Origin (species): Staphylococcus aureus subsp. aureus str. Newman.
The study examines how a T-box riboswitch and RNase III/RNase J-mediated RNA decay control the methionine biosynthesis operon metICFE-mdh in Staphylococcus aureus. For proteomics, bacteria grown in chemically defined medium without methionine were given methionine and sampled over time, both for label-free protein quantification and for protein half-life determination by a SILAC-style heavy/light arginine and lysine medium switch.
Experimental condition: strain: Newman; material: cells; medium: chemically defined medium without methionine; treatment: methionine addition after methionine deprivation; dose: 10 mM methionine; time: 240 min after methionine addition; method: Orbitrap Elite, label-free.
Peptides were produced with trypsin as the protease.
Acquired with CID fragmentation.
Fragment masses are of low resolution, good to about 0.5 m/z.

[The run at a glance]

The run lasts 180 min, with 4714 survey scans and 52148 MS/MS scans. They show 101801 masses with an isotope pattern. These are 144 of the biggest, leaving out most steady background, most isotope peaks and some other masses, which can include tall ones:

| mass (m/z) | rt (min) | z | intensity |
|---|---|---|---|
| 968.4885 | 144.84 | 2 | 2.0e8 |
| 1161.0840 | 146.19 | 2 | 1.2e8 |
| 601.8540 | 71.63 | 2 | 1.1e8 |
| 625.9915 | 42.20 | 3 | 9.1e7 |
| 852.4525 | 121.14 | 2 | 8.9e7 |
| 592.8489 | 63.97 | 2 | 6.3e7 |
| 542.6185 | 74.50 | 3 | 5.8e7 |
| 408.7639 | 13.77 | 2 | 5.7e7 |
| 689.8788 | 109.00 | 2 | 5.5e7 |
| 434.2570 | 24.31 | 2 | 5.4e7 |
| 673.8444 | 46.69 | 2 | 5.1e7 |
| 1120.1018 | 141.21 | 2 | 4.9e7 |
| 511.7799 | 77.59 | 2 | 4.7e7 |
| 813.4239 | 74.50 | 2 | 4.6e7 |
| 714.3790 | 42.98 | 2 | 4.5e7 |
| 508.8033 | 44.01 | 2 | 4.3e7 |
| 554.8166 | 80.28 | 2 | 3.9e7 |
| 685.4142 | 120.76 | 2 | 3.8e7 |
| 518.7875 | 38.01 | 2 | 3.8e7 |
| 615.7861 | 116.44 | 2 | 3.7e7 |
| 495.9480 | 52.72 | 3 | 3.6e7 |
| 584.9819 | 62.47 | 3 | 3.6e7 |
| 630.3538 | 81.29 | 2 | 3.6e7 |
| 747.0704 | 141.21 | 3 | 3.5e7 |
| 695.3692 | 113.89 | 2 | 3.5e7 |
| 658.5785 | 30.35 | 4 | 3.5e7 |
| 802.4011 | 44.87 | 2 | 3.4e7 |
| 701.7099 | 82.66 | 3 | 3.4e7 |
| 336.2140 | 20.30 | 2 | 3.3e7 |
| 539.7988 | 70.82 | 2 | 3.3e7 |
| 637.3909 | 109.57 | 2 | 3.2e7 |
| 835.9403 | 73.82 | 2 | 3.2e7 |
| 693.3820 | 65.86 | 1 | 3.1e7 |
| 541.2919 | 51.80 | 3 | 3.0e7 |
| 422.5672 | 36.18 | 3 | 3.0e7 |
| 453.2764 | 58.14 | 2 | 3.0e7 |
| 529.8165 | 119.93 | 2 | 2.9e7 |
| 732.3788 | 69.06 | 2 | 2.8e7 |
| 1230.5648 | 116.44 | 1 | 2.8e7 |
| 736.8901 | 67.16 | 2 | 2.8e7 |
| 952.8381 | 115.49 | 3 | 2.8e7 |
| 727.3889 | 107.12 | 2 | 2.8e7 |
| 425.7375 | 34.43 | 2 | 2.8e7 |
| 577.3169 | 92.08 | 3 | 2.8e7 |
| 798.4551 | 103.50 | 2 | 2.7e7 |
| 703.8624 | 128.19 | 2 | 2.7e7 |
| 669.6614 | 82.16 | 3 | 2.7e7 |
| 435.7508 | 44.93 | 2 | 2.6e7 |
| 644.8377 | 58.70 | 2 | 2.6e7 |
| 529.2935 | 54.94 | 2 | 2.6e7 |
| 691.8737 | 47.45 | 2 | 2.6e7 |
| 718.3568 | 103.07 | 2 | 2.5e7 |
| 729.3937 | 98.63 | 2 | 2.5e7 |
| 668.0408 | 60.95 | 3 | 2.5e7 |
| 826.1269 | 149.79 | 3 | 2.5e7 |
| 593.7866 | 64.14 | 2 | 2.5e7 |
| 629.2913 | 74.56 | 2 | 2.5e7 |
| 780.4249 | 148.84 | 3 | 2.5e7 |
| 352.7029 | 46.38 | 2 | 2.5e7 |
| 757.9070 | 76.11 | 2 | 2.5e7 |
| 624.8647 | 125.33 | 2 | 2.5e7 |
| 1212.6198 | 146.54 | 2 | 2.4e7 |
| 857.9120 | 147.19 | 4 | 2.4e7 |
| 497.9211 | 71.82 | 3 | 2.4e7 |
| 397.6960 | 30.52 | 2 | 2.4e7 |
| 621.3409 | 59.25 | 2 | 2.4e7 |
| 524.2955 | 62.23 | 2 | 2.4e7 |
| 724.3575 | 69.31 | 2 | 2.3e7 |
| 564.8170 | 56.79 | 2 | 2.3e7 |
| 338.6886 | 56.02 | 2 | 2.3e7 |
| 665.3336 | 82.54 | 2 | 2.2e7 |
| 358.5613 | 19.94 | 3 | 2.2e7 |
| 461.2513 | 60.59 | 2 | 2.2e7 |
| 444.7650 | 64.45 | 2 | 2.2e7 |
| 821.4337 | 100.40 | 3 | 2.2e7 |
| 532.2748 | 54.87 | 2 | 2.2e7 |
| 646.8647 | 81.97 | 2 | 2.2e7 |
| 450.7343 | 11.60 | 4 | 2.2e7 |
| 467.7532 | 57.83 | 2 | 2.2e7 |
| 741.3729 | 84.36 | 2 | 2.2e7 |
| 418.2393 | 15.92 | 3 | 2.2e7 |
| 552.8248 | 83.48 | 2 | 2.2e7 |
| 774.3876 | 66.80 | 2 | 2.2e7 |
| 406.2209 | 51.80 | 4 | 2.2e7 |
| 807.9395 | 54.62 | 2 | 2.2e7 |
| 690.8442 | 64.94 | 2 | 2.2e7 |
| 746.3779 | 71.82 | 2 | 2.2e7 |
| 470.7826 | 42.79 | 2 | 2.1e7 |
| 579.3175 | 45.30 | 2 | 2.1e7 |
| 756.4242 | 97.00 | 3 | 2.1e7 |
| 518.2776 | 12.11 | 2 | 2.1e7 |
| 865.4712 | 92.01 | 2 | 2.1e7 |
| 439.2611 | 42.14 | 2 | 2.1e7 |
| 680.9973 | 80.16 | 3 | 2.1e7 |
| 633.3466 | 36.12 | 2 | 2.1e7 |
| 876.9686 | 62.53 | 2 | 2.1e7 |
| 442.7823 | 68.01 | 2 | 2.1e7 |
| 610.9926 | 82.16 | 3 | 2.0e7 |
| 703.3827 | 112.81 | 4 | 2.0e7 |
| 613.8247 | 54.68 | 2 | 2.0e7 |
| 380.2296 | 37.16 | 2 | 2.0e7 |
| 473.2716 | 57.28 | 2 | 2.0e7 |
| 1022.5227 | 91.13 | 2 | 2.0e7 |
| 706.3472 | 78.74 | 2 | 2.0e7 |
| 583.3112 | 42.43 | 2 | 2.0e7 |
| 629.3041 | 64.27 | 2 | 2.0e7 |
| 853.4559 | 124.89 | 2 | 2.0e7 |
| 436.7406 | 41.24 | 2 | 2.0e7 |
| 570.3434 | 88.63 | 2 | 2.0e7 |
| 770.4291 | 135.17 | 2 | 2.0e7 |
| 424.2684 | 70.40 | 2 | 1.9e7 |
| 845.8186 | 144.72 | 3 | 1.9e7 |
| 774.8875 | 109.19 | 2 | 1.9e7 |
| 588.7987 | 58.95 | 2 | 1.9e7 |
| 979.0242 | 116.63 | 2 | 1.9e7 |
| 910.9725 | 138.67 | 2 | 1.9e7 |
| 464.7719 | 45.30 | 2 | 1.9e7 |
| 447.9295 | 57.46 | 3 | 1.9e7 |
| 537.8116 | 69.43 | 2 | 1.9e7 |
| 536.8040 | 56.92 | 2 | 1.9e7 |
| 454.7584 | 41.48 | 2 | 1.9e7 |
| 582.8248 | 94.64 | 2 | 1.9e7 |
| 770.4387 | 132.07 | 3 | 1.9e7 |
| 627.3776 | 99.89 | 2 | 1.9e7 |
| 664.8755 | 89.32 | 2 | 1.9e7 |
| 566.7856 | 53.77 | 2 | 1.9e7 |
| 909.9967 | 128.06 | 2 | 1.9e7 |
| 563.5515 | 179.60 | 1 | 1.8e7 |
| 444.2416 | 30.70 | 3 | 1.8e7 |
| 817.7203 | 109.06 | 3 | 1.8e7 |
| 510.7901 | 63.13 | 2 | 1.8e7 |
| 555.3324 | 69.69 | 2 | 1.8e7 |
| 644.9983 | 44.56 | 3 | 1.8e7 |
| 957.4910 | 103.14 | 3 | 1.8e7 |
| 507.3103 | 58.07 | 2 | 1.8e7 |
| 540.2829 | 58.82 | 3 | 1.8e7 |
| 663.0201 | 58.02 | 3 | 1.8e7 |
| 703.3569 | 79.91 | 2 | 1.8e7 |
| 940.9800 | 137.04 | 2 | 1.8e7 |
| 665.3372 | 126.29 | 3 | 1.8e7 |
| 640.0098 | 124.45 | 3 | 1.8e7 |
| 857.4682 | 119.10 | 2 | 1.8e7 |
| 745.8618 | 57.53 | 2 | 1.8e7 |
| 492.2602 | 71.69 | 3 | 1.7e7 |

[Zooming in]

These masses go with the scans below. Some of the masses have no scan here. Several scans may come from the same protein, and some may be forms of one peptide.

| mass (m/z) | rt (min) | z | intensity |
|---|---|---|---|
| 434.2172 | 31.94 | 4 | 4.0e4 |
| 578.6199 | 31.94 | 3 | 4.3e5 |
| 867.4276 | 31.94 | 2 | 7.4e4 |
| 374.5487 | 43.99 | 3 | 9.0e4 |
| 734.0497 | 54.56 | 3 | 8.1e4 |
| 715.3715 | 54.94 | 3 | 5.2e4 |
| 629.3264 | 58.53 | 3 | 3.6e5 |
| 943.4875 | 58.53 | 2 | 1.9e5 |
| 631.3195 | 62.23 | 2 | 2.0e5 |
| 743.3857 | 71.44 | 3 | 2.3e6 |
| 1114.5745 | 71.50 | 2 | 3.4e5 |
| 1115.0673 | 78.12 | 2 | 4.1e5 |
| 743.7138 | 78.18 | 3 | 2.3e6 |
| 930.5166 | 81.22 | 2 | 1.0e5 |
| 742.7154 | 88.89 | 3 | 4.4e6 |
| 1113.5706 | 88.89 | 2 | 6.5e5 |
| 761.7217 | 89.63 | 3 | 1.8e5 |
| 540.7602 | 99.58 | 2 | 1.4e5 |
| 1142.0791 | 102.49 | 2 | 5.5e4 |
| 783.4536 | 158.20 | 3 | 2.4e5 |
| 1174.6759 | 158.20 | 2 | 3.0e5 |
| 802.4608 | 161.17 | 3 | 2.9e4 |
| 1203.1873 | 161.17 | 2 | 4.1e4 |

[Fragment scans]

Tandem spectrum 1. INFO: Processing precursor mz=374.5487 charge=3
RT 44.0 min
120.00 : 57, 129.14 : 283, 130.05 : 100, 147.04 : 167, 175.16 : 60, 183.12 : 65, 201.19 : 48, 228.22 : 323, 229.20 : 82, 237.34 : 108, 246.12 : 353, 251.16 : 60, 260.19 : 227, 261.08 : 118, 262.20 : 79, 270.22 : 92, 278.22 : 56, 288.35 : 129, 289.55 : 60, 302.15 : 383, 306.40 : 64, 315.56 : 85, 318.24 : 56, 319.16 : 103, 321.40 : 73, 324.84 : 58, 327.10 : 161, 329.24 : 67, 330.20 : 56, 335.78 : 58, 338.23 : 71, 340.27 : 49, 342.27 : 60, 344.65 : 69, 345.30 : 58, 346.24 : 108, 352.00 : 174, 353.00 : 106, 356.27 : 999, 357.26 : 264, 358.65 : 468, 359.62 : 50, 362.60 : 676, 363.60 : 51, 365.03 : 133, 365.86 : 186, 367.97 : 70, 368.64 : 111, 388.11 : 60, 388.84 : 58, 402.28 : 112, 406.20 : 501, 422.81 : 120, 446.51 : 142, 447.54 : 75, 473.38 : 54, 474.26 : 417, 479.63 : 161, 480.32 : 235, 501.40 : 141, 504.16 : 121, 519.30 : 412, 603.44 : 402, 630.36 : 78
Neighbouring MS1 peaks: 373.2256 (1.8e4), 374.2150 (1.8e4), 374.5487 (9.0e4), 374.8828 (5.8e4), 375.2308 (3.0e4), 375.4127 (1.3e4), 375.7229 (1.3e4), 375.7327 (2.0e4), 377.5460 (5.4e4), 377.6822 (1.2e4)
Ions assigned: 147.04 -> y1 +K, 319.16 -> y3 +TA, 406.20 -> y4 +S, 519.30 -> y5 +L, 260.19 -> y5^2+, 324.84 -> y6^2+ +E, 270.22 -> b2 +RL, 327.10 -> b3 +G, 474.26 -> b4 +F, 603.44 -> b5 +E, 302.15 -> b5^2+, 358.65 -> b6^2+ +L, 402.28 -> b7^2+ +S, 630.36 -> y6-H2O, 129.14 -> a1 or y1-H2O, 368.64 -> prec-H2O^3+, 120.00 -> imm(F)
Best hit: RLGFELSTAK
Est. probability: 0.99

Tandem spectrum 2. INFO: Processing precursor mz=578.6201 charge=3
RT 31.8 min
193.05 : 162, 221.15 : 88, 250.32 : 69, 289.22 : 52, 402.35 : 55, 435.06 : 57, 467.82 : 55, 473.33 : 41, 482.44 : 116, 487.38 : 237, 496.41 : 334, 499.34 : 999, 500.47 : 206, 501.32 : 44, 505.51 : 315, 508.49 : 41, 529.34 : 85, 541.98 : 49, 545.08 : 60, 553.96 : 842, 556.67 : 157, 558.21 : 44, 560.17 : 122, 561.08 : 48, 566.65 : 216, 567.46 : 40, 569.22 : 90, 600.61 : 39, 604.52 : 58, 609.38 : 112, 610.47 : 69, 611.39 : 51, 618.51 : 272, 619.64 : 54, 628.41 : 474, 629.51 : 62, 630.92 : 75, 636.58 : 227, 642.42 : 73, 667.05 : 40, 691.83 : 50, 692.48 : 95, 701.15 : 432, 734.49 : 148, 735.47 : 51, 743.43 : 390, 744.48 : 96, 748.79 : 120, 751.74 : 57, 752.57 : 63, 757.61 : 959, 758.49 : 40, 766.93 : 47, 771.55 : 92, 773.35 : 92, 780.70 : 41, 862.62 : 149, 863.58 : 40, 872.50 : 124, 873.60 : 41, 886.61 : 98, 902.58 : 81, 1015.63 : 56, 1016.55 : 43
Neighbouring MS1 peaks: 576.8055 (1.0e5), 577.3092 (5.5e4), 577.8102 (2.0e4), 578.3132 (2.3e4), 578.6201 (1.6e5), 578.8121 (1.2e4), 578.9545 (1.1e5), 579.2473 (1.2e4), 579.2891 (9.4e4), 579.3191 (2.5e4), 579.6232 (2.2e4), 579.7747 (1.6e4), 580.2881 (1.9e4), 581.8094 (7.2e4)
Ions assigned: 289.22 -> y2 +NR, 402.35 -> y3 +L, 499.34 -> y4 +P, 250.32 -> y4^2+, 628.41 -> y5 +E, 743.43 -> y6 +D, 872.50 -> y7 +E, 636.58 -> y10^2+ +RDK, 701.15 -> y11^2+ +E, 757.61 -> y12^2+ +L, 505.51 -> y12^3+, 221.15 -> b2 +GY, 734.49 -> b6, 862.62 -> b7 +K, 496.41 -> b8^2+ +E, 553.96 -> b9^2+ +D, 618.51 -> b10^2+ +E, 667.05 -> b11^2+ +P, 487.38 -> b8-H2O^2+, 609.38 -> b10-H2O^2+, 771.55 -> b13-H2O^2+, 500.47 -> y4 isotope, 629.51 -> y5 isotope, 735.47 -> b6 isotope, 744.48 -> y6 isotope, 863.58 -> b7 isotope, 873.60 -> y7 isotope
Best hit: GYLERDKEDEPLNR
Est. probability: 0.99

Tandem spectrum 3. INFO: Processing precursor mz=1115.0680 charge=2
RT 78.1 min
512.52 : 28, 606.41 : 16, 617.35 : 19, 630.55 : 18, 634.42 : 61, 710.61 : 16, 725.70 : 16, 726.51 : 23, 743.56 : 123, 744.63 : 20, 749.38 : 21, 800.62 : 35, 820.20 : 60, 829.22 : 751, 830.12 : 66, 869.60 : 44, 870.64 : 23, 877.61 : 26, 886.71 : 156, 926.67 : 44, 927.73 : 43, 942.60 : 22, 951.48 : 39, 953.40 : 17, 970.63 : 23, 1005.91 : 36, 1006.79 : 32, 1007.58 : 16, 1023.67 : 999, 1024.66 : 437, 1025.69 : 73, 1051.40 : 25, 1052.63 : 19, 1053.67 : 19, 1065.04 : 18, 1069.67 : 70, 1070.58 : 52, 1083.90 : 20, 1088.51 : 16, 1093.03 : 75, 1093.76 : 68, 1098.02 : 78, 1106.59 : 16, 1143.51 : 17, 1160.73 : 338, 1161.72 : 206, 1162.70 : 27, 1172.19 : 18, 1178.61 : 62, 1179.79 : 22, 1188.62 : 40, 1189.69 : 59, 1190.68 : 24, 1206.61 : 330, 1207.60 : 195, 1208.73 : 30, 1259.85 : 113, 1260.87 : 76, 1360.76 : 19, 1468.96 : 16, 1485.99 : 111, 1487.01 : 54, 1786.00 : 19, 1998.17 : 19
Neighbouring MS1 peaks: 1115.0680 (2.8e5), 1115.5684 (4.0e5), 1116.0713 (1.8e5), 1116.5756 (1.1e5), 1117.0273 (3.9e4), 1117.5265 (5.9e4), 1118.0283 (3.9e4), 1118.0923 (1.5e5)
Ions assigned: 869.60 -> y8, 926.67 -> y9 +G, 1023.67 -> y10 +P, 512.52 -> y10^2+, 1160.73 -> y11 +H, 1259.85 -> y12 +V, 1485.99 -> y14 +PE, 743.56 -> y14^2+, 800.62 -> y15^2+ +N, 829.22 -> y16^2+ +G, 886.71 -> y17^2+ +N[Deamidated], 970.63 -> b9, 1069.67 -> b10 +V, 1206.61 -> b11 +H, 1360.76 -> b13 +PG, 1998.17 -> b19, 820.20 -> y16-H2O^2+, 877.61 -> y17-H2O^2+, 726.51 -> b7-H2O, 1188.62 -> b11-H2O, 1189.69 -> b11-NH3, 1178.61 -> a11, 870.64 -> y8 isotope, 1024.66 -> y10 isotope, 1070.58 -> b10 isotope, 1161.72 -> y11 isotope, 1190.68 -> b11-NH3 isotope, 1207.60 -> b11 isotope, 1260.87 -> y12 isotope, 1487.01 -> y14 isotope
Best hit: TNLEN[Deamidated]GNPEVHPGPTLLNVGR
Est. probability: 0.95

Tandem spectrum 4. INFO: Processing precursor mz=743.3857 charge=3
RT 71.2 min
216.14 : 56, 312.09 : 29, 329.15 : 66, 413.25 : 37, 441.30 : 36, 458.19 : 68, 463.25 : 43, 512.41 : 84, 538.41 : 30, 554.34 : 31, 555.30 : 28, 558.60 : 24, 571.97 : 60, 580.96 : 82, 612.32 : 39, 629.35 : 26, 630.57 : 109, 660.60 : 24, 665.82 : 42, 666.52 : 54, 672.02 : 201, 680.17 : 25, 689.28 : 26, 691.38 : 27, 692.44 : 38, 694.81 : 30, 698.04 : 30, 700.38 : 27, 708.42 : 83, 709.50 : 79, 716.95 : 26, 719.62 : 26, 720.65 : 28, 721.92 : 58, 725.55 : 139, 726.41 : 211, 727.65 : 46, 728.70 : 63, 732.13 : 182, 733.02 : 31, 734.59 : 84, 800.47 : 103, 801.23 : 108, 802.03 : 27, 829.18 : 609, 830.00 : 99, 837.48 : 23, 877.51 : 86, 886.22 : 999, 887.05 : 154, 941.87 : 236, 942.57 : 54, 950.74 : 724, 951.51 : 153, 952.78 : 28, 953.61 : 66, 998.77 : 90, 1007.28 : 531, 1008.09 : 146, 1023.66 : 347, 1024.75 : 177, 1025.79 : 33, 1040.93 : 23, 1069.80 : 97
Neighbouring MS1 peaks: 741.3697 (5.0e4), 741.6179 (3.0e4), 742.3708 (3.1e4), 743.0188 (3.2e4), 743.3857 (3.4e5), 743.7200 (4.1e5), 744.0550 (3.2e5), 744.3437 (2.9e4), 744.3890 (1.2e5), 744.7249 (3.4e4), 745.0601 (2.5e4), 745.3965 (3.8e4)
Compared with scan 3, the neutral mass is about 0.99 Da lighter. The peaks in common include that scan's y10, y10^2+, y15^2+, y16^2+ and y17^2+.
Ions assigned: 1023.66 -> y10, 512.41 -> y10^2+, 580.96 -> y11^2+ +H, 630.57 -> y12^2+ +V, 694.81 -> y13^2+ +E, 800.47 -> y15^2+ +NP, 829.18 -> y16^2+ +G, 886.22 -> y17^2+ +N, 950.74 -> y18^2+ +E, 1007.28 -> y19^2+ +L, 216.14 -> b2 +TN, 329.15 -> b3 +L, 458.19 -> b4 +E, 629.35 -> b6 +NG, 734.59 -> y14-H2O^2+, 554.34 -> b5-H2O, 612.32 -> b6-NH3, 726.41 -> b7-NH3, 672.02 -> y19^3+ or b13-NH3^2+, 1024.75 -> y10 isotope
Best hit: TNLENGNPEVHPGPTLLNVGR
Est. probability: 0.99

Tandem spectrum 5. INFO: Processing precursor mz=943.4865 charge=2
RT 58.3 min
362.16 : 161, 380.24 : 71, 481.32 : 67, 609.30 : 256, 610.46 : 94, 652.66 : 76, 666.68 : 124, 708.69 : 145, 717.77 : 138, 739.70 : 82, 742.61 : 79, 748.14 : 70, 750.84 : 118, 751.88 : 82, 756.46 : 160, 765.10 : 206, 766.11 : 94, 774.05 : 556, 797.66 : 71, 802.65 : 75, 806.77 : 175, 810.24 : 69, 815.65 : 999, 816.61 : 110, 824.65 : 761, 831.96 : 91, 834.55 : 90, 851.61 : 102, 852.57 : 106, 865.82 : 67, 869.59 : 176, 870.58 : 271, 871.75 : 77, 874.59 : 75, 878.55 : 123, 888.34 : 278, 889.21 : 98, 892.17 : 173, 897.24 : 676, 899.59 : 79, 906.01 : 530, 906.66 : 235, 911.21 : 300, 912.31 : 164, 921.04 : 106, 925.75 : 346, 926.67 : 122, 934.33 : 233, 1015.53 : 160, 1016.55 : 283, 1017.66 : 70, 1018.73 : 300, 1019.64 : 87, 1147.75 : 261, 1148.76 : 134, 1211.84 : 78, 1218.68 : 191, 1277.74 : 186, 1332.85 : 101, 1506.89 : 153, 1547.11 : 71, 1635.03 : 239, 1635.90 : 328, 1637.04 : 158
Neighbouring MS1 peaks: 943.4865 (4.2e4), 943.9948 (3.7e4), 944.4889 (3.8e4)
Ions assigned: 1277.74 -> y12, 1506.89 -> y14 +TK, 1635.90 -> y15 +E, 380.24 -> b3 +HIE, 481.32 -> b4 +T, 609.30 -> b5 +K, 834.55 -> b7 +PQ, 1018.73 -> b9 +LA, 1147.75 -> b10 +E, 1218.68 -> b11 +A, 1332.85 -> b12 +N, 1547.11 -> b14 +TL, 774.05 -> b14^2+, 824.65 -> b15^2+ +T, 906.01 -> b16^2+ +Y, 362.16 -> b3-H2O, 815.65 -> b15-H2O^2+, 897.24 -> b16-H2O^2+, 610.46 -> b5 isotope, 1019.64 -> b9 isotope, 1148.76 -> b10 isotope, 1637.04 -> y15 isotope
Best hit: HIETKPQLAEANTLTYG
Est. probability: 0.99

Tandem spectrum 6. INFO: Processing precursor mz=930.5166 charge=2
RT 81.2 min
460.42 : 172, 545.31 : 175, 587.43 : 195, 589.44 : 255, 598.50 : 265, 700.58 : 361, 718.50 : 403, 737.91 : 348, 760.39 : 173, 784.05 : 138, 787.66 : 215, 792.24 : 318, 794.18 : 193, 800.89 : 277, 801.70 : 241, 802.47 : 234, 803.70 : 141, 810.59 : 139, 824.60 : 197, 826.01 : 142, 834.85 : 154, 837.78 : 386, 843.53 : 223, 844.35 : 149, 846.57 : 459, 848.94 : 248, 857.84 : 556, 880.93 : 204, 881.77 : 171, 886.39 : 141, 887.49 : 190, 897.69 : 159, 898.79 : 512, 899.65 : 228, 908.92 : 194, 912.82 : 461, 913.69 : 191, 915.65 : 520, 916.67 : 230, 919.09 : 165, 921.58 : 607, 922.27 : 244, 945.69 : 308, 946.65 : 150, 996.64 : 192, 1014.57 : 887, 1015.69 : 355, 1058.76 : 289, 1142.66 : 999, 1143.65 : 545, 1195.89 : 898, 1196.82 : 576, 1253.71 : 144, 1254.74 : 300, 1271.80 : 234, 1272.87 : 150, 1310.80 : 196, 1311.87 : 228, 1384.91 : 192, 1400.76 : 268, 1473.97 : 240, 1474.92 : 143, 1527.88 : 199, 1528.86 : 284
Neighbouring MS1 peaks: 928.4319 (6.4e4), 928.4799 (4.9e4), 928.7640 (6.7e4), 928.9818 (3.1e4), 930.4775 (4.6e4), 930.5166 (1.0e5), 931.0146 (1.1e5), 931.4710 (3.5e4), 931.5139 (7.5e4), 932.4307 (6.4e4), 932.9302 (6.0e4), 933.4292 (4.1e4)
Ions assigned: 460.42 -> y4, 589.44 -> y5 +E, 718.50 -> y6 +E, 846.57 -> y7 +K, 945.69 -> y8 +V, 1058.76 -> y9 +L, 1195.89 -> y10 +H, 598.50 -> y10^2+, 1310.80 -> y11 +D, 1473.97 -> y12 +Y, 794.18 -> y13^2+ +I, 837.78 -> y14^2+ +S, 802.47 -> b7, 915.65 -> b8 +L, 1014.57 -> b9 +V, 1142.66 -> b10 +K, 1271.80 -> b11 +E, 1400.76 -> b12 +E, 857.84 -> b15^2+ +SLI, 996.64 -> b9-H2O, 1253.71 -> b11-H2O, 1254.74 -> b11-NH3, 921.58 -> prec-H2O^2+, 916.67 -> b8 isotope, 946.65 -> y8 isotope, 1015.69 -> b9 isotope, 1143.65 -> b10 isotope, 1196.82 -> y10 isotope, 1272.87 -> b11 isotope, 1474.92 -> y12 isotope
Best hit: VSSIYDHLVKEESLIK
Est. probability: 0.90

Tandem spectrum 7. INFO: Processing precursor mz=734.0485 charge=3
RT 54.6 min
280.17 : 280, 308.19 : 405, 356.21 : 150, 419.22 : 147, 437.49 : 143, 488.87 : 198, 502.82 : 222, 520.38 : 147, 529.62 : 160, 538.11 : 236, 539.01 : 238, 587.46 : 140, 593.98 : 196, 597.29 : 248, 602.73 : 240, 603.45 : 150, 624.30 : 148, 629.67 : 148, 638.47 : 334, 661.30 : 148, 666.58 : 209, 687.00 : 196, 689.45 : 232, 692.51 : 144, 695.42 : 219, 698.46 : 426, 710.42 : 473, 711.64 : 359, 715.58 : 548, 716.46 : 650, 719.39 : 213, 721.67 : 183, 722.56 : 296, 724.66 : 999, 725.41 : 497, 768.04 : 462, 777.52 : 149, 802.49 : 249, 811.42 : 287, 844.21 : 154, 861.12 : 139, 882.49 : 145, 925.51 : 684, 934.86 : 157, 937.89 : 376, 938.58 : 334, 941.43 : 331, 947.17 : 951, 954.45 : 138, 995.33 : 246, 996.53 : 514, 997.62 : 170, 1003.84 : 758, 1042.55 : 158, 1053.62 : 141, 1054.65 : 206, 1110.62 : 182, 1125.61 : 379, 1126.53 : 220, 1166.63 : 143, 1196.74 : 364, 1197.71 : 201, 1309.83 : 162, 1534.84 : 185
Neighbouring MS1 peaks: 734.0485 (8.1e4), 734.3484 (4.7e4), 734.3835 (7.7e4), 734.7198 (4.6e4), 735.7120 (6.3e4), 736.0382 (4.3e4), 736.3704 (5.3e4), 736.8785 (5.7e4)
Ions assigned: 597.29 -> y5, 710.42 -> y6 +L, 811.42 -> y7 +T, 925.51 -> y8 +N, 996.53 -> y9 +A, 1125.61 -> y10 +E, 1196.74 -> y11 +A, 1309.83 -> y12 +L, 719.39 -> y13^2+ +Q, 1534.84 -> y14 +P, 768.04 -> y14^2+, 882.49 -> y16^2+ +TK, 947.17 -> y17^2+ +E, 1003.84 -> y18^2+ +I, 308.19 -> b2 +[Carbamidomethyl]-HI, 502.82 -> b8^2+, 602.73 -> b10^2+ +AE, 638.47 -> b11^2+ +A, 695.42 -> b12^2+ +N, 802.49 -> b14^2+ +TL, 934.86 -> b16^2+ +TY, 419.22 -> b3-H2O, 593.98 -> b10-H2O^2+, 844.21 -> b15-H2O^2+, 280.17 -> a2, 997.62 -> y9 isotope, 1126.53 -> y10 isotope, 1197.71 -> y11 isotope
Best hit: [Carbamidomethyl]-HIETKPQLAEANTLTYGTR
Est. probability: 0.45
Other possibilities: H[Carbamidomethyl]IETKPQLAEANTLTYGTR [0.45]

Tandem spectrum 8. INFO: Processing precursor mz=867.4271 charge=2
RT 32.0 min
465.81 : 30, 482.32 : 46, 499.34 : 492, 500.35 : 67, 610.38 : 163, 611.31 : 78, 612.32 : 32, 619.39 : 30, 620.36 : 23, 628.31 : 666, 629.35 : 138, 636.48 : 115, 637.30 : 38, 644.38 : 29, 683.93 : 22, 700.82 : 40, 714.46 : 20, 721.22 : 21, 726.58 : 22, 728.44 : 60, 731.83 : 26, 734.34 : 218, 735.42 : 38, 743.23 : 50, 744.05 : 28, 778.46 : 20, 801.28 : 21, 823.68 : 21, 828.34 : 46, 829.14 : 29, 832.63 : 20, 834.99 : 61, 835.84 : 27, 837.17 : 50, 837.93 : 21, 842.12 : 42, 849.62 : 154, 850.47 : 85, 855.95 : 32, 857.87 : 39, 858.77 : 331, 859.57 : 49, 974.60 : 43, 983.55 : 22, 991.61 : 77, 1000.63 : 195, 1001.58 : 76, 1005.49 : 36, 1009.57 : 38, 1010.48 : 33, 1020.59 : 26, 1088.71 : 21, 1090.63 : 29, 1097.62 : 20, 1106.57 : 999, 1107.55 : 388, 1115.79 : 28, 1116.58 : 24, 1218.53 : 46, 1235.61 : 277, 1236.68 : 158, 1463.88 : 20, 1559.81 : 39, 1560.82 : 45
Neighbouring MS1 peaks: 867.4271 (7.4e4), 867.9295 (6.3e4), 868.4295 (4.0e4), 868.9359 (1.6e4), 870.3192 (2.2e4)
The same neutral mass as scan 2, in a different charge state and at about the same time. Shared peaks include that scan's b6, y4, y5, y6 and y10^2+.
Ions assigned: 499.34 -> y4, 628.31 -> y5 +E, 743.23 -> y6 +D, 1000.63 -> y8 +KE, 636.48 -> y10^2+ +RD, 619.39 -> b5, 734.34 -> b6 +D, 991.61 -> b8 +KE, 1106.57 -> b9 +D, 1235.61 -> b10 +E, 1559.81 -> b13 +PLN, 482.32 -> y4-NH3, 610.38 -> y5-H2O, 983.55 -> y8-NH3, 1097.62 -> y9-H2O, 974.60 -> b8-NH3, 1218.53 -> b10-NH3, 858.77 -> prec-H2O^2+, 500.35 -> y4 isotope, 629.35 -> y5 isotope, 735.42 -> b6 isotope, 744.05 -> y6 isotope, 1001.58 -> y8 isotope, 1107.55 -> b9 isotope, 1236.68 -> b10 isotope, 1560.82 -> b13 isotope
Best hit: GYLERDKEDEPLNR
Est. probability: 0.99

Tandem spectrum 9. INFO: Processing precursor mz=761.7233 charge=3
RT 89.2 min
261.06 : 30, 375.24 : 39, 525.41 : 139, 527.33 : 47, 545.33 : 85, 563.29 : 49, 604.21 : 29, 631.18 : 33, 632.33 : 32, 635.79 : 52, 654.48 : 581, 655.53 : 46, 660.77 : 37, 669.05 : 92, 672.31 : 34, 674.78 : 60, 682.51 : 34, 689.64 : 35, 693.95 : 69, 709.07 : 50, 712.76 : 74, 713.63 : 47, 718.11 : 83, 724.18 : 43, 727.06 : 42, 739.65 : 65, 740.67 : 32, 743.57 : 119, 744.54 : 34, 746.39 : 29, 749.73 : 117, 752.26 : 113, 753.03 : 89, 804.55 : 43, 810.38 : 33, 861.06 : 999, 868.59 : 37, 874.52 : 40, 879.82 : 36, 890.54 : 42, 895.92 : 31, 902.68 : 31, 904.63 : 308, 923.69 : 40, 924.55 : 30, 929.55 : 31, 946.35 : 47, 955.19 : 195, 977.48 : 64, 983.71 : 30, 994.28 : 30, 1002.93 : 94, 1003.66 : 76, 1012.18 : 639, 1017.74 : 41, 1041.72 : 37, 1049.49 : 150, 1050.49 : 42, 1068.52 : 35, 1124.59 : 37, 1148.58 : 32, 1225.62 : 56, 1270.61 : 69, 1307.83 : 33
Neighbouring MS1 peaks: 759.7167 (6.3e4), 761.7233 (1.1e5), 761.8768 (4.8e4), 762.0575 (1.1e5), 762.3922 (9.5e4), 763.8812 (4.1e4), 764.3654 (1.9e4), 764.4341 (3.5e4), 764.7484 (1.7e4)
Ions assigned: 1049.49 -> y9, 525.41 -> y9^2+, 689.64 -> y12^2+ +SQI, 861.06 -> y15^2+ +PVF, 904.63 -> y16^2+ +S, 955.19 -> y17^2+ +T, 1012.18 -> y18^2+ +N, 261.06 -> b2 +LF, 375.24 -> b3 +N, 563.29 -> b5 +TS, 743.57 -> b14^2+, 718.11 -> y19-H2O^3+, 545.33 -> b5-H2O, 1050.49 -> y9 isotope
Best hit: LFNTSPVFSQIPGPNH[Carbamidomethyl]VESR
Est. probability: 0.25
Other possibilities: LFNTSPVFSQIPGPNHVE[Carbamidomethyl]SR [0.15]; another sequence or form [0.60]

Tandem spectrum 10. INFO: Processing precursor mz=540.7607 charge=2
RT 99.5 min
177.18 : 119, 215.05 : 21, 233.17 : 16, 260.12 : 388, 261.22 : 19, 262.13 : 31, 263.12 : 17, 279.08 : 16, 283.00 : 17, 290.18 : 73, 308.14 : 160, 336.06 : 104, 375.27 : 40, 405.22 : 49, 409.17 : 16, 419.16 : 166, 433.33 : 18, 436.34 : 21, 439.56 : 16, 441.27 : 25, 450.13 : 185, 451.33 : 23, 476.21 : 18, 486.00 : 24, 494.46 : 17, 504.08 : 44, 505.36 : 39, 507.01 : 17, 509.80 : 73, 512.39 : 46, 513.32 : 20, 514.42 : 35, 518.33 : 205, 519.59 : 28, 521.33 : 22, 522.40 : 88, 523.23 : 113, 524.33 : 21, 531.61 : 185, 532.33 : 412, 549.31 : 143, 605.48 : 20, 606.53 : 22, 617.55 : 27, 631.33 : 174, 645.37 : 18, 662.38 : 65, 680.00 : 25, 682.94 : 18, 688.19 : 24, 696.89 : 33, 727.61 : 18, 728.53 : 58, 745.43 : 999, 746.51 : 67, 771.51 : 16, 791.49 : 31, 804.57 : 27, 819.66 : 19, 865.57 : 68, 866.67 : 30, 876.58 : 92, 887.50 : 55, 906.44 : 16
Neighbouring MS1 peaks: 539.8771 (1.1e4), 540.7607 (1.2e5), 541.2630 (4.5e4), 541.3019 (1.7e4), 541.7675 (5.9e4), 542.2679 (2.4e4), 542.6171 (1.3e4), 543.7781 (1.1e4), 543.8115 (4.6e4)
Ions assigned: 290.18 -> y2 +DR, 419.16 -> y3 +E, 532.33 -> y4 +L, 631.33 -> y5 +V, 745.43 -> y6 +N, 876.58 -> y7 +M, 336.06 -> b2 +[Carbamidomethyl]-FM, 450.13 -> b3 +N, 549.31 -> b4 +V, 662.38 -> b5 +L, 791.49 -> b6 +E, 906.44 -> b7 +D, 177.18 -> a1, 308.14 -> a2, 521.33 -> a4, 531.61 -> prec-H2O^2+, 451.33 -> b3 isotope, 746.51 -> y6 isotope
Best hit: [Carbamidomethyl]-FMNVLEDR
Est. probability: 0.85
Other possibilities: another sequence or form [0.15]

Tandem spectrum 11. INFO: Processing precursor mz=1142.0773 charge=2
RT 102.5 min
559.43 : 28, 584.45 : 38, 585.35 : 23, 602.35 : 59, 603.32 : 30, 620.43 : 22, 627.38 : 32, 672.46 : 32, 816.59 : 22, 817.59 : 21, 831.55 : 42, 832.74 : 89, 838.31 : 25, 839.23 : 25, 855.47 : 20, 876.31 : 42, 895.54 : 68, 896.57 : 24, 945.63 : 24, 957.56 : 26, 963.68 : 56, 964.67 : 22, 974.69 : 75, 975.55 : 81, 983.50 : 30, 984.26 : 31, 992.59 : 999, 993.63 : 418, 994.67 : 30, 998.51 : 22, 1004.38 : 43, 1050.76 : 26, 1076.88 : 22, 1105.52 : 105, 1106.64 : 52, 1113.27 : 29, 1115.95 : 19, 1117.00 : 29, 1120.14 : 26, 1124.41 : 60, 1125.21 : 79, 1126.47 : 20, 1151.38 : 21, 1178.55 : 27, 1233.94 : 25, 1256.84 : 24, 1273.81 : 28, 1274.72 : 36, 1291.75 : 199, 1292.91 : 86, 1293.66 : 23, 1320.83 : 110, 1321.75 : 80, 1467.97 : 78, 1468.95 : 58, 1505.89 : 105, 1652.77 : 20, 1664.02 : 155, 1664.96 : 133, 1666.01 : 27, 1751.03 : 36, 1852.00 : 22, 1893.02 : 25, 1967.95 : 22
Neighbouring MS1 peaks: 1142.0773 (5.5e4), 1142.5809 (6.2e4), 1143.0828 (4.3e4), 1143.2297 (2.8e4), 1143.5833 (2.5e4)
Ions assigned: 627.38 -> y5, 895.54 -> y8 +GPN, 992.59 -> y9 +P, 1105.52 -> y10 +I, 1320.83 -> y12 +SQ, 1467.97 -> y13 +F, 1664.02 -> y15 +PV, 832.74 -> y15^2+, 1751.03 -> y16 +S, 876.31 -> y16^2+, 1852.00 -> y17 +T, 620.43 -> b5, 816.59 -> b7 +PV, 963.68 -> b8 +F, 1050.76 -> b9 +S, 1291.75 -> b11 +QI, 1893.02 -> b17, 975.55 -> y9-NH3, 602.35 -> b5-H2O, 945.63 -> b8-H2O, 1273.81 -> b11-H2O, 1274.72 -> b11-NH3, 896.57 -> y8 isotope, 964.67 -> b8 isotope, 993.63 -> y9 isotope, 1106.64 -> y10 isotope, 1292.91 -> b11 isotope, 1321.75 -> y12 isotope, 1468.95 -> y13 isotope, 1664.96 -> y15 isotope
Best hit: [Carbamidomethyl]-LFNTSPVFSQIPGPNHVESR
Est. probability: 0.70
Other possibilities: another sequence or form [0.30]

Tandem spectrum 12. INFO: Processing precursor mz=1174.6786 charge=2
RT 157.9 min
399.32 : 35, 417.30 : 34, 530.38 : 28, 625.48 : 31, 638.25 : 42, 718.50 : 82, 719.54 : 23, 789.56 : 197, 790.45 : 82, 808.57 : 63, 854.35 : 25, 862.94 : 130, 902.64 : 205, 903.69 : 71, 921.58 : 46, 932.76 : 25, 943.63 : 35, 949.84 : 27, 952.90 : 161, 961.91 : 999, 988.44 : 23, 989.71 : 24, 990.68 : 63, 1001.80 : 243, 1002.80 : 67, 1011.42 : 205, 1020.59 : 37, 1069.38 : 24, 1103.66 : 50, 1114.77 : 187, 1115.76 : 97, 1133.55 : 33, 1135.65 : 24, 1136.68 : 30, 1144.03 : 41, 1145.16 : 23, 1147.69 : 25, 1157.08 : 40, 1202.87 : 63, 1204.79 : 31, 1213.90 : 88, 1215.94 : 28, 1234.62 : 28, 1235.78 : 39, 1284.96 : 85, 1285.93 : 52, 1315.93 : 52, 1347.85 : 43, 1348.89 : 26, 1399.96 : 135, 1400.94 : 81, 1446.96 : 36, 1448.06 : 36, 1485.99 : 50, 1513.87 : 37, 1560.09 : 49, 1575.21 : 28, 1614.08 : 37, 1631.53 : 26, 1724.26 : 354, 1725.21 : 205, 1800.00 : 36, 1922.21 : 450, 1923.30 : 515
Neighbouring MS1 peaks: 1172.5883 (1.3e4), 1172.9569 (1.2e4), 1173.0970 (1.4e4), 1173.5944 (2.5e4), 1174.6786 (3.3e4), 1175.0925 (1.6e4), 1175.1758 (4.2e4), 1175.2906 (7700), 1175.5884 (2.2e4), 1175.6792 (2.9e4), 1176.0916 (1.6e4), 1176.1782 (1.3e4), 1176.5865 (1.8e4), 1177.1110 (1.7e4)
Ions assigned: 417.30 -> y3 +LER, 530.38 -> y4 +I, 718.50 -> y6 +ST, 789.56 -> y7 +A, 902.64 -> y8 +I, 1001.80 -> y9 +V, 1114.77 -> y10 +I, 1213.90 -> y11 +V, 1284.96 -> y12 +A, 1399.96 -> y13 +D, 1724.26 -> y16 +PNI, 862.94 -> y16^2+, 1922.21 -> y18 +PT, 961.91 -> y18^2+, 1011.42 -> y19^2+ +V, 625.48 -> b6, 1135.65 -> b11, 1347.85 -> b13 +VI, 1446.96 -> b14 +V, 1560.09 -> b15 +I, 952.90 -> y18-H2O^2+, 932.76 -> b9-NH3, 1614.08 -> b16-NH3, 808.57 -> a8, 921.58 -> a9, 719.54 -> y6 isotope, 790.45 -> y7 isotope, 903.69 -> y8 isotope, 1002.80 -> y9 isotope, 1115.76 -> y10 isotope, 1285.93 -> y12 isotope, 1348.89 -> b13 isotope, 1400.94 -> y13 isotope, 1448.06 -> b14 isotope, 1725.21 -> y16 isotope, 1923.30 -> y18 isotope
Best hit: VIDVPTPNIDAVIVIASTILER
Est. probability: 0.99

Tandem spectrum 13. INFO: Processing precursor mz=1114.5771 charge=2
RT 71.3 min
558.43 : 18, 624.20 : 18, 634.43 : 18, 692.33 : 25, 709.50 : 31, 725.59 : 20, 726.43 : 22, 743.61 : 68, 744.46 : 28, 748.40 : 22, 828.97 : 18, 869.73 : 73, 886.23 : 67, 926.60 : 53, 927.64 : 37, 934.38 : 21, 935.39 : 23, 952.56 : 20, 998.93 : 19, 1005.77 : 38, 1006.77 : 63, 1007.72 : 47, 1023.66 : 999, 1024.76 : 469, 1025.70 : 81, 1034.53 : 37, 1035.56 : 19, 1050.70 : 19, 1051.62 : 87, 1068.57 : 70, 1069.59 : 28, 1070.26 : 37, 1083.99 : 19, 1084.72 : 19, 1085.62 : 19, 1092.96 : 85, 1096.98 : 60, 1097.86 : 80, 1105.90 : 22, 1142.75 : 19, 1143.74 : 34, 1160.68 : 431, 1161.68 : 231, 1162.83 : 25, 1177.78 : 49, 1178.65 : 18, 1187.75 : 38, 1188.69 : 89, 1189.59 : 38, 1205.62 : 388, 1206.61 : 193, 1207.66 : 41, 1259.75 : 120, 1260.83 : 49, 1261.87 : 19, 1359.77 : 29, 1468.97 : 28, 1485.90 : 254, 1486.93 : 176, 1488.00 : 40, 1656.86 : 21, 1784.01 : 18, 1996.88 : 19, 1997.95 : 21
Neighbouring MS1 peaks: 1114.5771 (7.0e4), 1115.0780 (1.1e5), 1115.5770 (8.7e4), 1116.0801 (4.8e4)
Against scan 3, this peptide measures about 0.98 Da lighter. The peaks in common include that scan's y8, y9, y10, y11, y12, y14, y14^2+ and y17^2+.
Ions assigned: 558.43 -> y5, 869.73 -> y8 +PTL, 926.60 -> y9 +G, 1023.66 -> y10 +P, 1160.68 -> y11 +H, 1259.75 -> y12 +V, 1485.90 -> y14 +PE, 743.61 -> y14^2+, 1656.86 -> y16 +GN, 886.23 -> y17^2+ +N, 1068.57 -> b10, 1205.62 -> b11 +H, 1359.77 -> b13 +PG, 1784.01 -> b17, 1005.77 -> y10-H2O, 1006.77 -> y10-NH3, 1142.75 -> y11-H2O, 1143.74 -> y11-NH3, 1468.97 -> y14-NH3, 726.43 -> b7-NH3, 952.56 -> b9-NH3, 1051.62 -> b10-NH3, 1187.75 -> b11-H2O, 1188.69 -> b11-NH3, 927.64 -> y9 isotope, 1007.72 -> y10-NH3 isotope, 1024.76 -> y10 isotope, 1069.59 -> b10 isotope, 1161.68 -> y11 isotope, 1189.59 -> b11-NH3 isotope, 1206.61 -> b11 isotope, 1260.83 -> y12 isotope, 1486.93 -> y14 isotope
Best hit: TNLENGNPEVHPGPTLLNVGR
Est. probability: 0.99

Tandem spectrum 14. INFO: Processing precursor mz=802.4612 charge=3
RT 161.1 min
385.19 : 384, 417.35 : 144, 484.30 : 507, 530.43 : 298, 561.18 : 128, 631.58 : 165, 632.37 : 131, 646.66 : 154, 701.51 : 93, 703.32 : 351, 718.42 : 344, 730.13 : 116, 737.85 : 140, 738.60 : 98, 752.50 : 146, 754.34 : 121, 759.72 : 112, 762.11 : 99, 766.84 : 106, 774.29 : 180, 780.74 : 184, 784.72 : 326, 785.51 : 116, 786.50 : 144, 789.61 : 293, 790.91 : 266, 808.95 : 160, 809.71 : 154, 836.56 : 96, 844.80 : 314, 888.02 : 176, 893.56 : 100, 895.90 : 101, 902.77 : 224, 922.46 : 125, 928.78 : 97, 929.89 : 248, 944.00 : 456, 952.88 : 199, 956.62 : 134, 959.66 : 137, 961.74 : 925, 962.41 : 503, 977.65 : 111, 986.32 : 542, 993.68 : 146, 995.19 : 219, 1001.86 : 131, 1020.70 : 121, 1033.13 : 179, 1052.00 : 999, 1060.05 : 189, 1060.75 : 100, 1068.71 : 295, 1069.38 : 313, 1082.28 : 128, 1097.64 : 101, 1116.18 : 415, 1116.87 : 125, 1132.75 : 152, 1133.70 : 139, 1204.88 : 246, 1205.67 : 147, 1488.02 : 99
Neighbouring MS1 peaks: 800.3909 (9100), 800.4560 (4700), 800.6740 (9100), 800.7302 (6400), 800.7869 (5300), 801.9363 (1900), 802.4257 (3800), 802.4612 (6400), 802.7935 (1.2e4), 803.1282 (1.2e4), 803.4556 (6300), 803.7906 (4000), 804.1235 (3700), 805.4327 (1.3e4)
Compared with scan 12, the neutral mass is about 57.02 Da heavier. The peaks in common include that scan's y3, y4, y6, y7, y8 and y18^2+.
Ions assigned: 417.35 -> y3 +LER, 530.43 -> y4 +I, 631.58 -> y5 +T, 718.42 -> y6 +S, 789.61 -> y7 +A, 902.77 -> y8 +I, 961.74 -> y18^2+, 1068.71 -> y20^2+ +DV, 385.19 -> b3 +[Carbamidomethyl]-VID, 484.30 -> b4 +V, 893.56 -> b8, 646.66 -> b12^2+, 703.32 -> b13^2+ +I, 752.50 -> b14^2+ +V, 808.95 -> b15^2+ +I, 844.80 -> b16^2+ +A, 888.02 -> b17^2+ +S, 995.19 -> b19^2+ +TI, 1052.00 -> b20^2+ +L, 1116.18 -> b21^2+ +E, 701.51 -> y6-NH3, 1097.64 -> y10-NH3, 986.32 -> b19-H2O^2+
Best hit: [Carbamidomethyl]-VIDVPTPNIDAVIVIASTILER
Est. probability: 0.75
Other possibilities: another sequence or form [0.25]

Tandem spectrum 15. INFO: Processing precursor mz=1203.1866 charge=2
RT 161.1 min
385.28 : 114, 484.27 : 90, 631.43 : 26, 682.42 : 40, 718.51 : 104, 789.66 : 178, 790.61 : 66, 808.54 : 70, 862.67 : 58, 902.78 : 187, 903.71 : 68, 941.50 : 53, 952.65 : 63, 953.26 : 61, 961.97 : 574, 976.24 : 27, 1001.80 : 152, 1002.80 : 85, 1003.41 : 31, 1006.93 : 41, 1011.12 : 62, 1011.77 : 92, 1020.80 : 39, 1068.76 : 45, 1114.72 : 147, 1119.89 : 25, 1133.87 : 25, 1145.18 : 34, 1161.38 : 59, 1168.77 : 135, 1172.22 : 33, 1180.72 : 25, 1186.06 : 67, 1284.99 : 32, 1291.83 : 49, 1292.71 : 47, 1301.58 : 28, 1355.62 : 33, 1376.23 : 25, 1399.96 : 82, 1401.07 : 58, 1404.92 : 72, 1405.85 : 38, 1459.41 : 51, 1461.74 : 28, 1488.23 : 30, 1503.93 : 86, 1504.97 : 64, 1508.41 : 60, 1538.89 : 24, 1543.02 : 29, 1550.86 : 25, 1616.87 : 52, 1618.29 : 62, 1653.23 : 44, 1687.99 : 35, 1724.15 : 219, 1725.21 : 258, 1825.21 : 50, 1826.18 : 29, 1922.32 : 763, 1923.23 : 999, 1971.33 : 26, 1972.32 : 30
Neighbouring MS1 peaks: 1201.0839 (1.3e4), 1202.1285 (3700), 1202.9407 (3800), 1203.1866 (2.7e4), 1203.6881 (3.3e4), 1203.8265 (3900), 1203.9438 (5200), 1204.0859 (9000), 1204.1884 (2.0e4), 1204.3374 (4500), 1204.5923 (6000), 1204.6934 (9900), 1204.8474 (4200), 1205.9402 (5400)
Relative to scan 12, this peptide measures about 57.02 Da heavier. The peaks in common include that scan's y10, y12, y13, y16, y16^2+, y18, y18^2+ and y19^2+. Moved by the same mass: scan 12's b6 to 682.42, b13 to 1404.92, b14 to 1503.93, b15 to 1616.87.
Ions assigned: 631.43 -> y5, 718.51 -> y6 +S, 789.66 -> y7 +A, 902.78 -> y8 +I, 1001.80 -> y9 +V, 1114.72 -> y10 +I, 1284.99 -> y12 +AV, 1399.96 -> y13 +D, 1724.15 -> y16 +PNI, 862.67 -> y16^2+, 1825.21 -> y17 +T, 1922.32 -> y18 +P, 961.97 -> y18^2+, 1011.12 -> y19^2+ +V, 1068.76 -> y20^2+ +D, 385.28 -> b3 +[Carbamidomethyl]-VID, 484.27 -> b4 +V, 682.42 -> b6 +PT, 1291.83 -> b12, 1404.92 -> b13 +I, 1503.93 -> b14 +V, 1616.87 -> b15 +I, 1687.99 -> b16 +A, 1971.33 -> b19-H2O, 790.61 -> y7 isotope, 903.71 -> y8 isotope, 1002.80 -> y9 isotope, 1292.71 -> b12 isotope, 1401.07 -> y13 isotope, 1405.85 -> b13 isotope, 1504.97 -> b14 isotope, 1725.21 -> y16 isotope, 1826.18 -> y17 isotope, 1923.23 -> y18 isotope
Best hit: [Carbamidomethyl]-VIDVPTPNIDAVIVIASTILER
Est. probability: 0.75
Other possibilities: another sequence or form [0.25]

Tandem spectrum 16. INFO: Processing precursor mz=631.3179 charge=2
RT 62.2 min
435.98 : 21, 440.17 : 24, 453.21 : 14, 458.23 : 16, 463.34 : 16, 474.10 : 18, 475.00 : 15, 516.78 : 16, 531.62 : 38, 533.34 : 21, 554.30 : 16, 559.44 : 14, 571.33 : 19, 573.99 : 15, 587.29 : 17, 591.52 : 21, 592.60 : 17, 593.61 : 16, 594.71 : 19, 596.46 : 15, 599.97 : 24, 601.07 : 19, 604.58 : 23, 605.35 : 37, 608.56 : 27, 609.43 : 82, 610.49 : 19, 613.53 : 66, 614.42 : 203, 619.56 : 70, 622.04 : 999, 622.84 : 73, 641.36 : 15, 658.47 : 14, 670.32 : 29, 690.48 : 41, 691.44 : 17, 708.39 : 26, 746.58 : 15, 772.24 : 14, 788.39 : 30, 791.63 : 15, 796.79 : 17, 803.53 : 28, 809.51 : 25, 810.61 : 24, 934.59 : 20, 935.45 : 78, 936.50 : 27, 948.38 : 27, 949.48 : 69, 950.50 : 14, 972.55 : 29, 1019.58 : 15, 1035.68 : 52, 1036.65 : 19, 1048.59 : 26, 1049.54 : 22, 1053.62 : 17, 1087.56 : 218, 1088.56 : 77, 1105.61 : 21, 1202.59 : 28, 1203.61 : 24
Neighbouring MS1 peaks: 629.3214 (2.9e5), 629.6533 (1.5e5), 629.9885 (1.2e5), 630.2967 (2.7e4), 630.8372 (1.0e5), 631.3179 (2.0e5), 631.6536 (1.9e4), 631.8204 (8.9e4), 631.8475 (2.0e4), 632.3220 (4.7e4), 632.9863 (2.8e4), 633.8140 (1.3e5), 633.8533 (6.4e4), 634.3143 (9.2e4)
Ions assigned: 788.39 -> y6, 935.45 -> y7 +F, 1048.59 -> y8 +I, 708.39 -> b5, 809.51 -> b6 +T, 972.55 -> b7 +Y, 1087.56 -> b8 +D, 690.48 -> b5-H2O, 622.04 -> prec-H2O^2+, 936.50 -> y7 isotope, 1049.54 -> y8 isotope, 1088.56 -> b8 isotope
Best hit: [Carbamidomethyl]-RIFFSTYDR
Est. probability: 0.65
Other possibilities: another sequence or form [0.35]

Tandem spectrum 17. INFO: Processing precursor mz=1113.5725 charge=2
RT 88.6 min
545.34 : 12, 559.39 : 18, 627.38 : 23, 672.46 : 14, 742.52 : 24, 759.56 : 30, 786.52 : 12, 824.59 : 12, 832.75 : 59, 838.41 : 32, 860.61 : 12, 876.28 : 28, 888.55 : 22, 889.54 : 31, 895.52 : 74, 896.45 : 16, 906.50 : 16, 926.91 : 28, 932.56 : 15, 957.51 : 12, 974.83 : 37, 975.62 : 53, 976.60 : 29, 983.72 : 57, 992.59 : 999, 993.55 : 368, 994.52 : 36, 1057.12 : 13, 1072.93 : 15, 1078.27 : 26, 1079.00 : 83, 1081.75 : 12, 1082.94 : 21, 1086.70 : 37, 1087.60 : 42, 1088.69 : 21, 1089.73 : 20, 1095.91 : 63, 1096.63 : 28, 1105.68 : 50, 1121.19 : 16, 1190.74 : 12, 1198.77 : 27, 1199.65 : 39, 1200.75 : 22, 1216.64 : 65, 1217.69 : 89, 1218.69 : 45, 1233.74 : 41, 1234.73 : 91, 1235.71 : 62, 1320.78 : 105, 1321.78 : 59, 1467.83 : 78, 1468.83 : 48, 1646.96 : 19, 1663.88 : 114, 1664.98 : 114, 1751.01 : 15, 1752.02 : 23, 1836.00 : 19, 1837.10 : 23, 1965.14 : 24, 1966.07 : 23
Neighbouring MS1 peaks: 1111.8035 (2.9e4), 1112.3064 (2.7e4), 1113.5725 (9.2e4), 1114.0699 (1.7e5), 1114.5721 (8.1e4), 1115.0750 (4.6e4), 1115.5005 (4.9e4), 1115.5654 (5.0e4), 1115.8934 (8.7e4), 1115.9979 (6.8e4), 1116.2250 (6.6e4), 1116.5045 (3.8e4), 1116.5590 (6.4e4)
Ions assigned: 627.38 -> y5, 838.41 -> y7 +PN, 895.52 -> y8 +G, 992.59 -> y9 +P, 1105.68 -> y10 +I, 1233.74 -> y11 +Q, 1320.78 -> y12 +S, 1663.88 -> y15 +PVF, 832.75 -> y15^2+, 983.72 -> y18^2+ +NTS, 759.56 -> b7, 1234.73 -> b11, 1836.00 -> b17, 1965.14 -> b18 +E, 1087.60 -> y10-H2O, 545.34 -> b5-H2O, 742.52 -> b7-NH3, 888.55 -> b8-H2O, 889.54 -> b8-NH3, 1217.69 -> b11-NH3, 896.45 -> y8 isotope, 1218.69 -> b11-NH3 isotope, 1235.71 -> b11 isotope, 1321.78 -> y12 isotope, 1664.98 -> y15 isotope, 1837.10 -> b17 isotope
Best hit: LFNTSPVFSQIPGPNHVESR
Est. probability: 0.99

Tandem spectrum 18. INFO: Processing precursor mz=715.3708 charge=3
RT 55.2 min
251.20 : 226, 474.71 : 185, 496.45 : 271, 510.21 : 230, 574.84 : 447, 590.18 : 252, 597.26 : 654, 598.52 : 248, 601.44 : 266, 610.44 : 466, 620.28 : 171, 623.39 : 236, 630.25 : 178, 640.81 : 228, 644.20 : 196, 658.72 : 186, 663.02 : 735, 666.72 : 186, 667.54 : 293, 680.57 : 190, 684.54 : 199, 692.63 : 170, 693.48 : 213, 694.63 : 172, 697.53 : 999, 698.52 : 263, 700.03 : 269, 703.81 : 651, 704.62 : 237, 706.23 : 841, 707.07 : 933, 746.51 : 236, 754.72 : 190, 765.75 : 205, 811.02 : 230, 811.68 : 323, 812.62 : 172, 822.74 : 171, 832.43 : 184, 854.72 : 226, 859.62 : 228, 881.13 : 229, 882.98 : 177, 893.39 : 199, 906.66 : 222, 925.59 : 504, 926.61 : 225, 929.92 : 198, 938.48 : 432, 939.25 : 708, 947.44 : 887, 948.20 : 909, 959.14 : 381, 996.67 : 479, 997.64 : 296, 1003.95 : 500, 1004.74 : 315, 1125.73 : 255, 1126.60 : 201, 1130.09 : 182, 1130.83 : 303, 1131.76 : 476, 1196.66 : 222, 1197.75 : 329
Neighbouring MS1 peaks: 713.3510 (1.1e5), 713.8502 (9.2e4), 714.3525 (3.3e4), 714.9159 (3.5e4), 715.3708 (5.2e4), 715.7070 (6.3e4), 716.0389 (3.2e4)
Ions assigned: 496.45 -> y4, 597.26 -> y5 +T, 811.68 -> y7 +TL, 925.59 -> y8 +N, 996.67 -> y9 +A, 1125.73 -> y10 +E, 1196.66 -> y11 +A, 832.43 -> y15^2+, 882.98 -> y16^2+ +T, 947.44 -> y17^2+ +E, 1003.95 -> y18^2+ +I, 251.20 -> b2 +HI, 574.84 -> b10^2+, 610.44 -> b11^2+ +A, 667.54 -> b12^2+ +N, 906.66 -> b16^2+, 693.48 -> y6-NH3, 601.44 -> b11-H2O^2+, 765.75 -> b14-H2O^2+, 812.62 -> y7 isotope, 926.61 -> y8 isotope, 997.64 -> y9 isotope, 1126.60 -> y10 isotope
Best hit: HIETKPQ[Deamidated]LAEANTLTYGTR
Est. probability: 0.95

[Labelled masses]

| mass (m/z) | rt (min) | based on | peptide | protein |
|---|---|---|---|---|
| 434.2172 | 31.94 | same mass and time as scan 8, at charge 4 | GYLERDKEDEPLNR | 6-phosphogluconate dehydrogenase, decarboxylating (A0A0H3KID5) |
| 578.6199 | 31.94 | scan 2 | GYLERDKEDEPLNR | 6-phosphogluconate dehydrogenase, decarboxylating (A0A0H3KID5) |
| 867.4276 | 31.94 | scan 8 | GYLERDKEDEPLNR | 6-phosphogluconate dehydrogenase, decarboxylating (A0A0H3KID5) |
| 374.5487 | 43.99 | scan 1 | RLGFELSTAK | 6-phosphogluconate dehydrogenase, decarboxylating (A0A0H3KID5) |
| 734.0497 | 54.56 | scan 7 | [Carbamidomethyl]-HIETKPQLAEANTLTYGTR (site uncertain) | 6-phosphogluconate dehydrogenase, decarboxylating (A0A0H3KID5) |
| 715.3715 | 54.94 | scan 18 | HIETKPQ[Deamidated]LAEANTLTYGTR | 6-phosphogluconate dehydrogenase, decarboxylating (A0A0H3KID5) |
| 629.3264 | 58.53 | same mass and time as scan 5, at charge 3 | HIETKPQLAEANTLTYG | 6-phosphogluconate dehydrogenase, decarboxylating (A0A0H3KID5) |
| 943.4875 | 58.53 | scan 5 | HIETKPQLAEANTLTYG | 6-phosphogluconate dehydrogenase, decarboxylating (A0A0H3KID5) |
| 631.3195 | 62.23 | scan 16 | [Carbamidomethyl]-RIFFSTYDR (uncertain) | 6-phosphogluconate dehydrogenase, decarboxylating (A0A0H3KID5), if the peptide is right |
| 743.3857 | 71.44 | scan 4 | TNLENGNPEVHPGPTLLNVGR | 6-phosphogluconate dehydrogenase, decarboxylating (A0A0H3KID5) |
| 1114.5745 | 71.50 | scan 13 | TNLENGNPEVHPGPTLLNVGR | 6-phosphogluconate dehydrogenase, decarboxylating (A0A0H3KID5) |
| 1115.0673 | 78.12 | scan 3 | TNLEN[Deamidated]GNPEVHPGPTLLNVGR | 6-phosphogluconate dehydrogenase, decarboxylating (A0A0H3KID5) |
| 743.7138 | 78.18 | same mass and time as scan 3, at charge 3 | TNLEN[Deamidated]GNPEVHPGPTLLNVGR | 6-phosphogluconate dehydrogenase, decarboxylating (A0A0H3KID5) |
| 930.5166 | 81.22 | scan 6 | VSSIYDHLVKEESLIK | 6-phosphogluconate dehydrogenase, decarboxylating (A0A0H3KID5) |
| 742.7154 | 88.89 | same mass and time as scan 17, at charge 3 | LFNTSPVFSQIPGPNHVESR | 6-phosphogluconate dehydrogenase, decarboxylating (A0A0H3KID5) |
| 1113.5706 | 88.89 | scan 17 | LFNTSPVFSQIPGPNHVESR | 6-phosphogluconate dehydrogenase, decarboxylating (A0A0H3KID5) |
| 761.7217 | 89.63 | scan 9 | LFNTSPVFSQIPGPNH[Carbamidomethyl]VESR (only a guess) | 6-phosphogluconate dehydrogenase, decarboxylating (A0A0H3KID5), if the peptide is right |
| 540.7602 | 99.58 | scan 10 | [Carbamidomethyl]-FMNVLEDR | 6-phosphogluconate dehydrogenase, decarboxylating (A0A0H3KID5) |
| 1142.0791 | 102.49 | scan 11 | [Carbamidomethyl]-LFNTSPVFSQIPGPNHVESR (uncertain) | 6-phosphogluconate dehydrogenase, decarboxylating (A0A0H3KID5), if the peptide is right |
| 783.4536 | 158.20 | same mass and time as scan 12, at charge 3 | VIDVPTPNIDAVIVIASTILER | 6-phosphogluconate dehydrogenase, decarboxylating (A0A0H3KID5) |
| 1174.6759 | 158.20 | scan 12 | VIDVPTPNIDAVIVIASTILER | 6-phosphogluconate dehydrogenase, decarboxylating (A0A0H3KID5) |
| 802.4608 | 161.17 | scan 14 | [Carbamidomethyl]-VIDVPTPNIDAVIVIASTILER (uncertain) | 6-phosphogluconate dehydrogenase, decarboxylating (A0A0H3KID5), if the peptide is right |
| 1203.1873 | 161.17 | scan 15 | [Carbamidomethyl]-VIDVPTPNIDAVIVIASTILER (uncertain) | 6-phosphogluconate dehydrogenase, decarboxylating (A0A0H3KID5), if the peptide is right |

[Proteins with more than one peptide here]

- Scans 1, 2, 3, 4, 5, 6, 7, 8, 10, 12, 13, 17 and 18: 9 peptides of 6-phosphogluconate dehydrogenase, decarboxylating (NWMN_2201, A0A0H3KID5). These scans cover residues 116-142, 176-212, 247-256, 263-296 and 315-336 of its 360 residues. Scans 9, 11, 14, 15 and 16 may belong here too.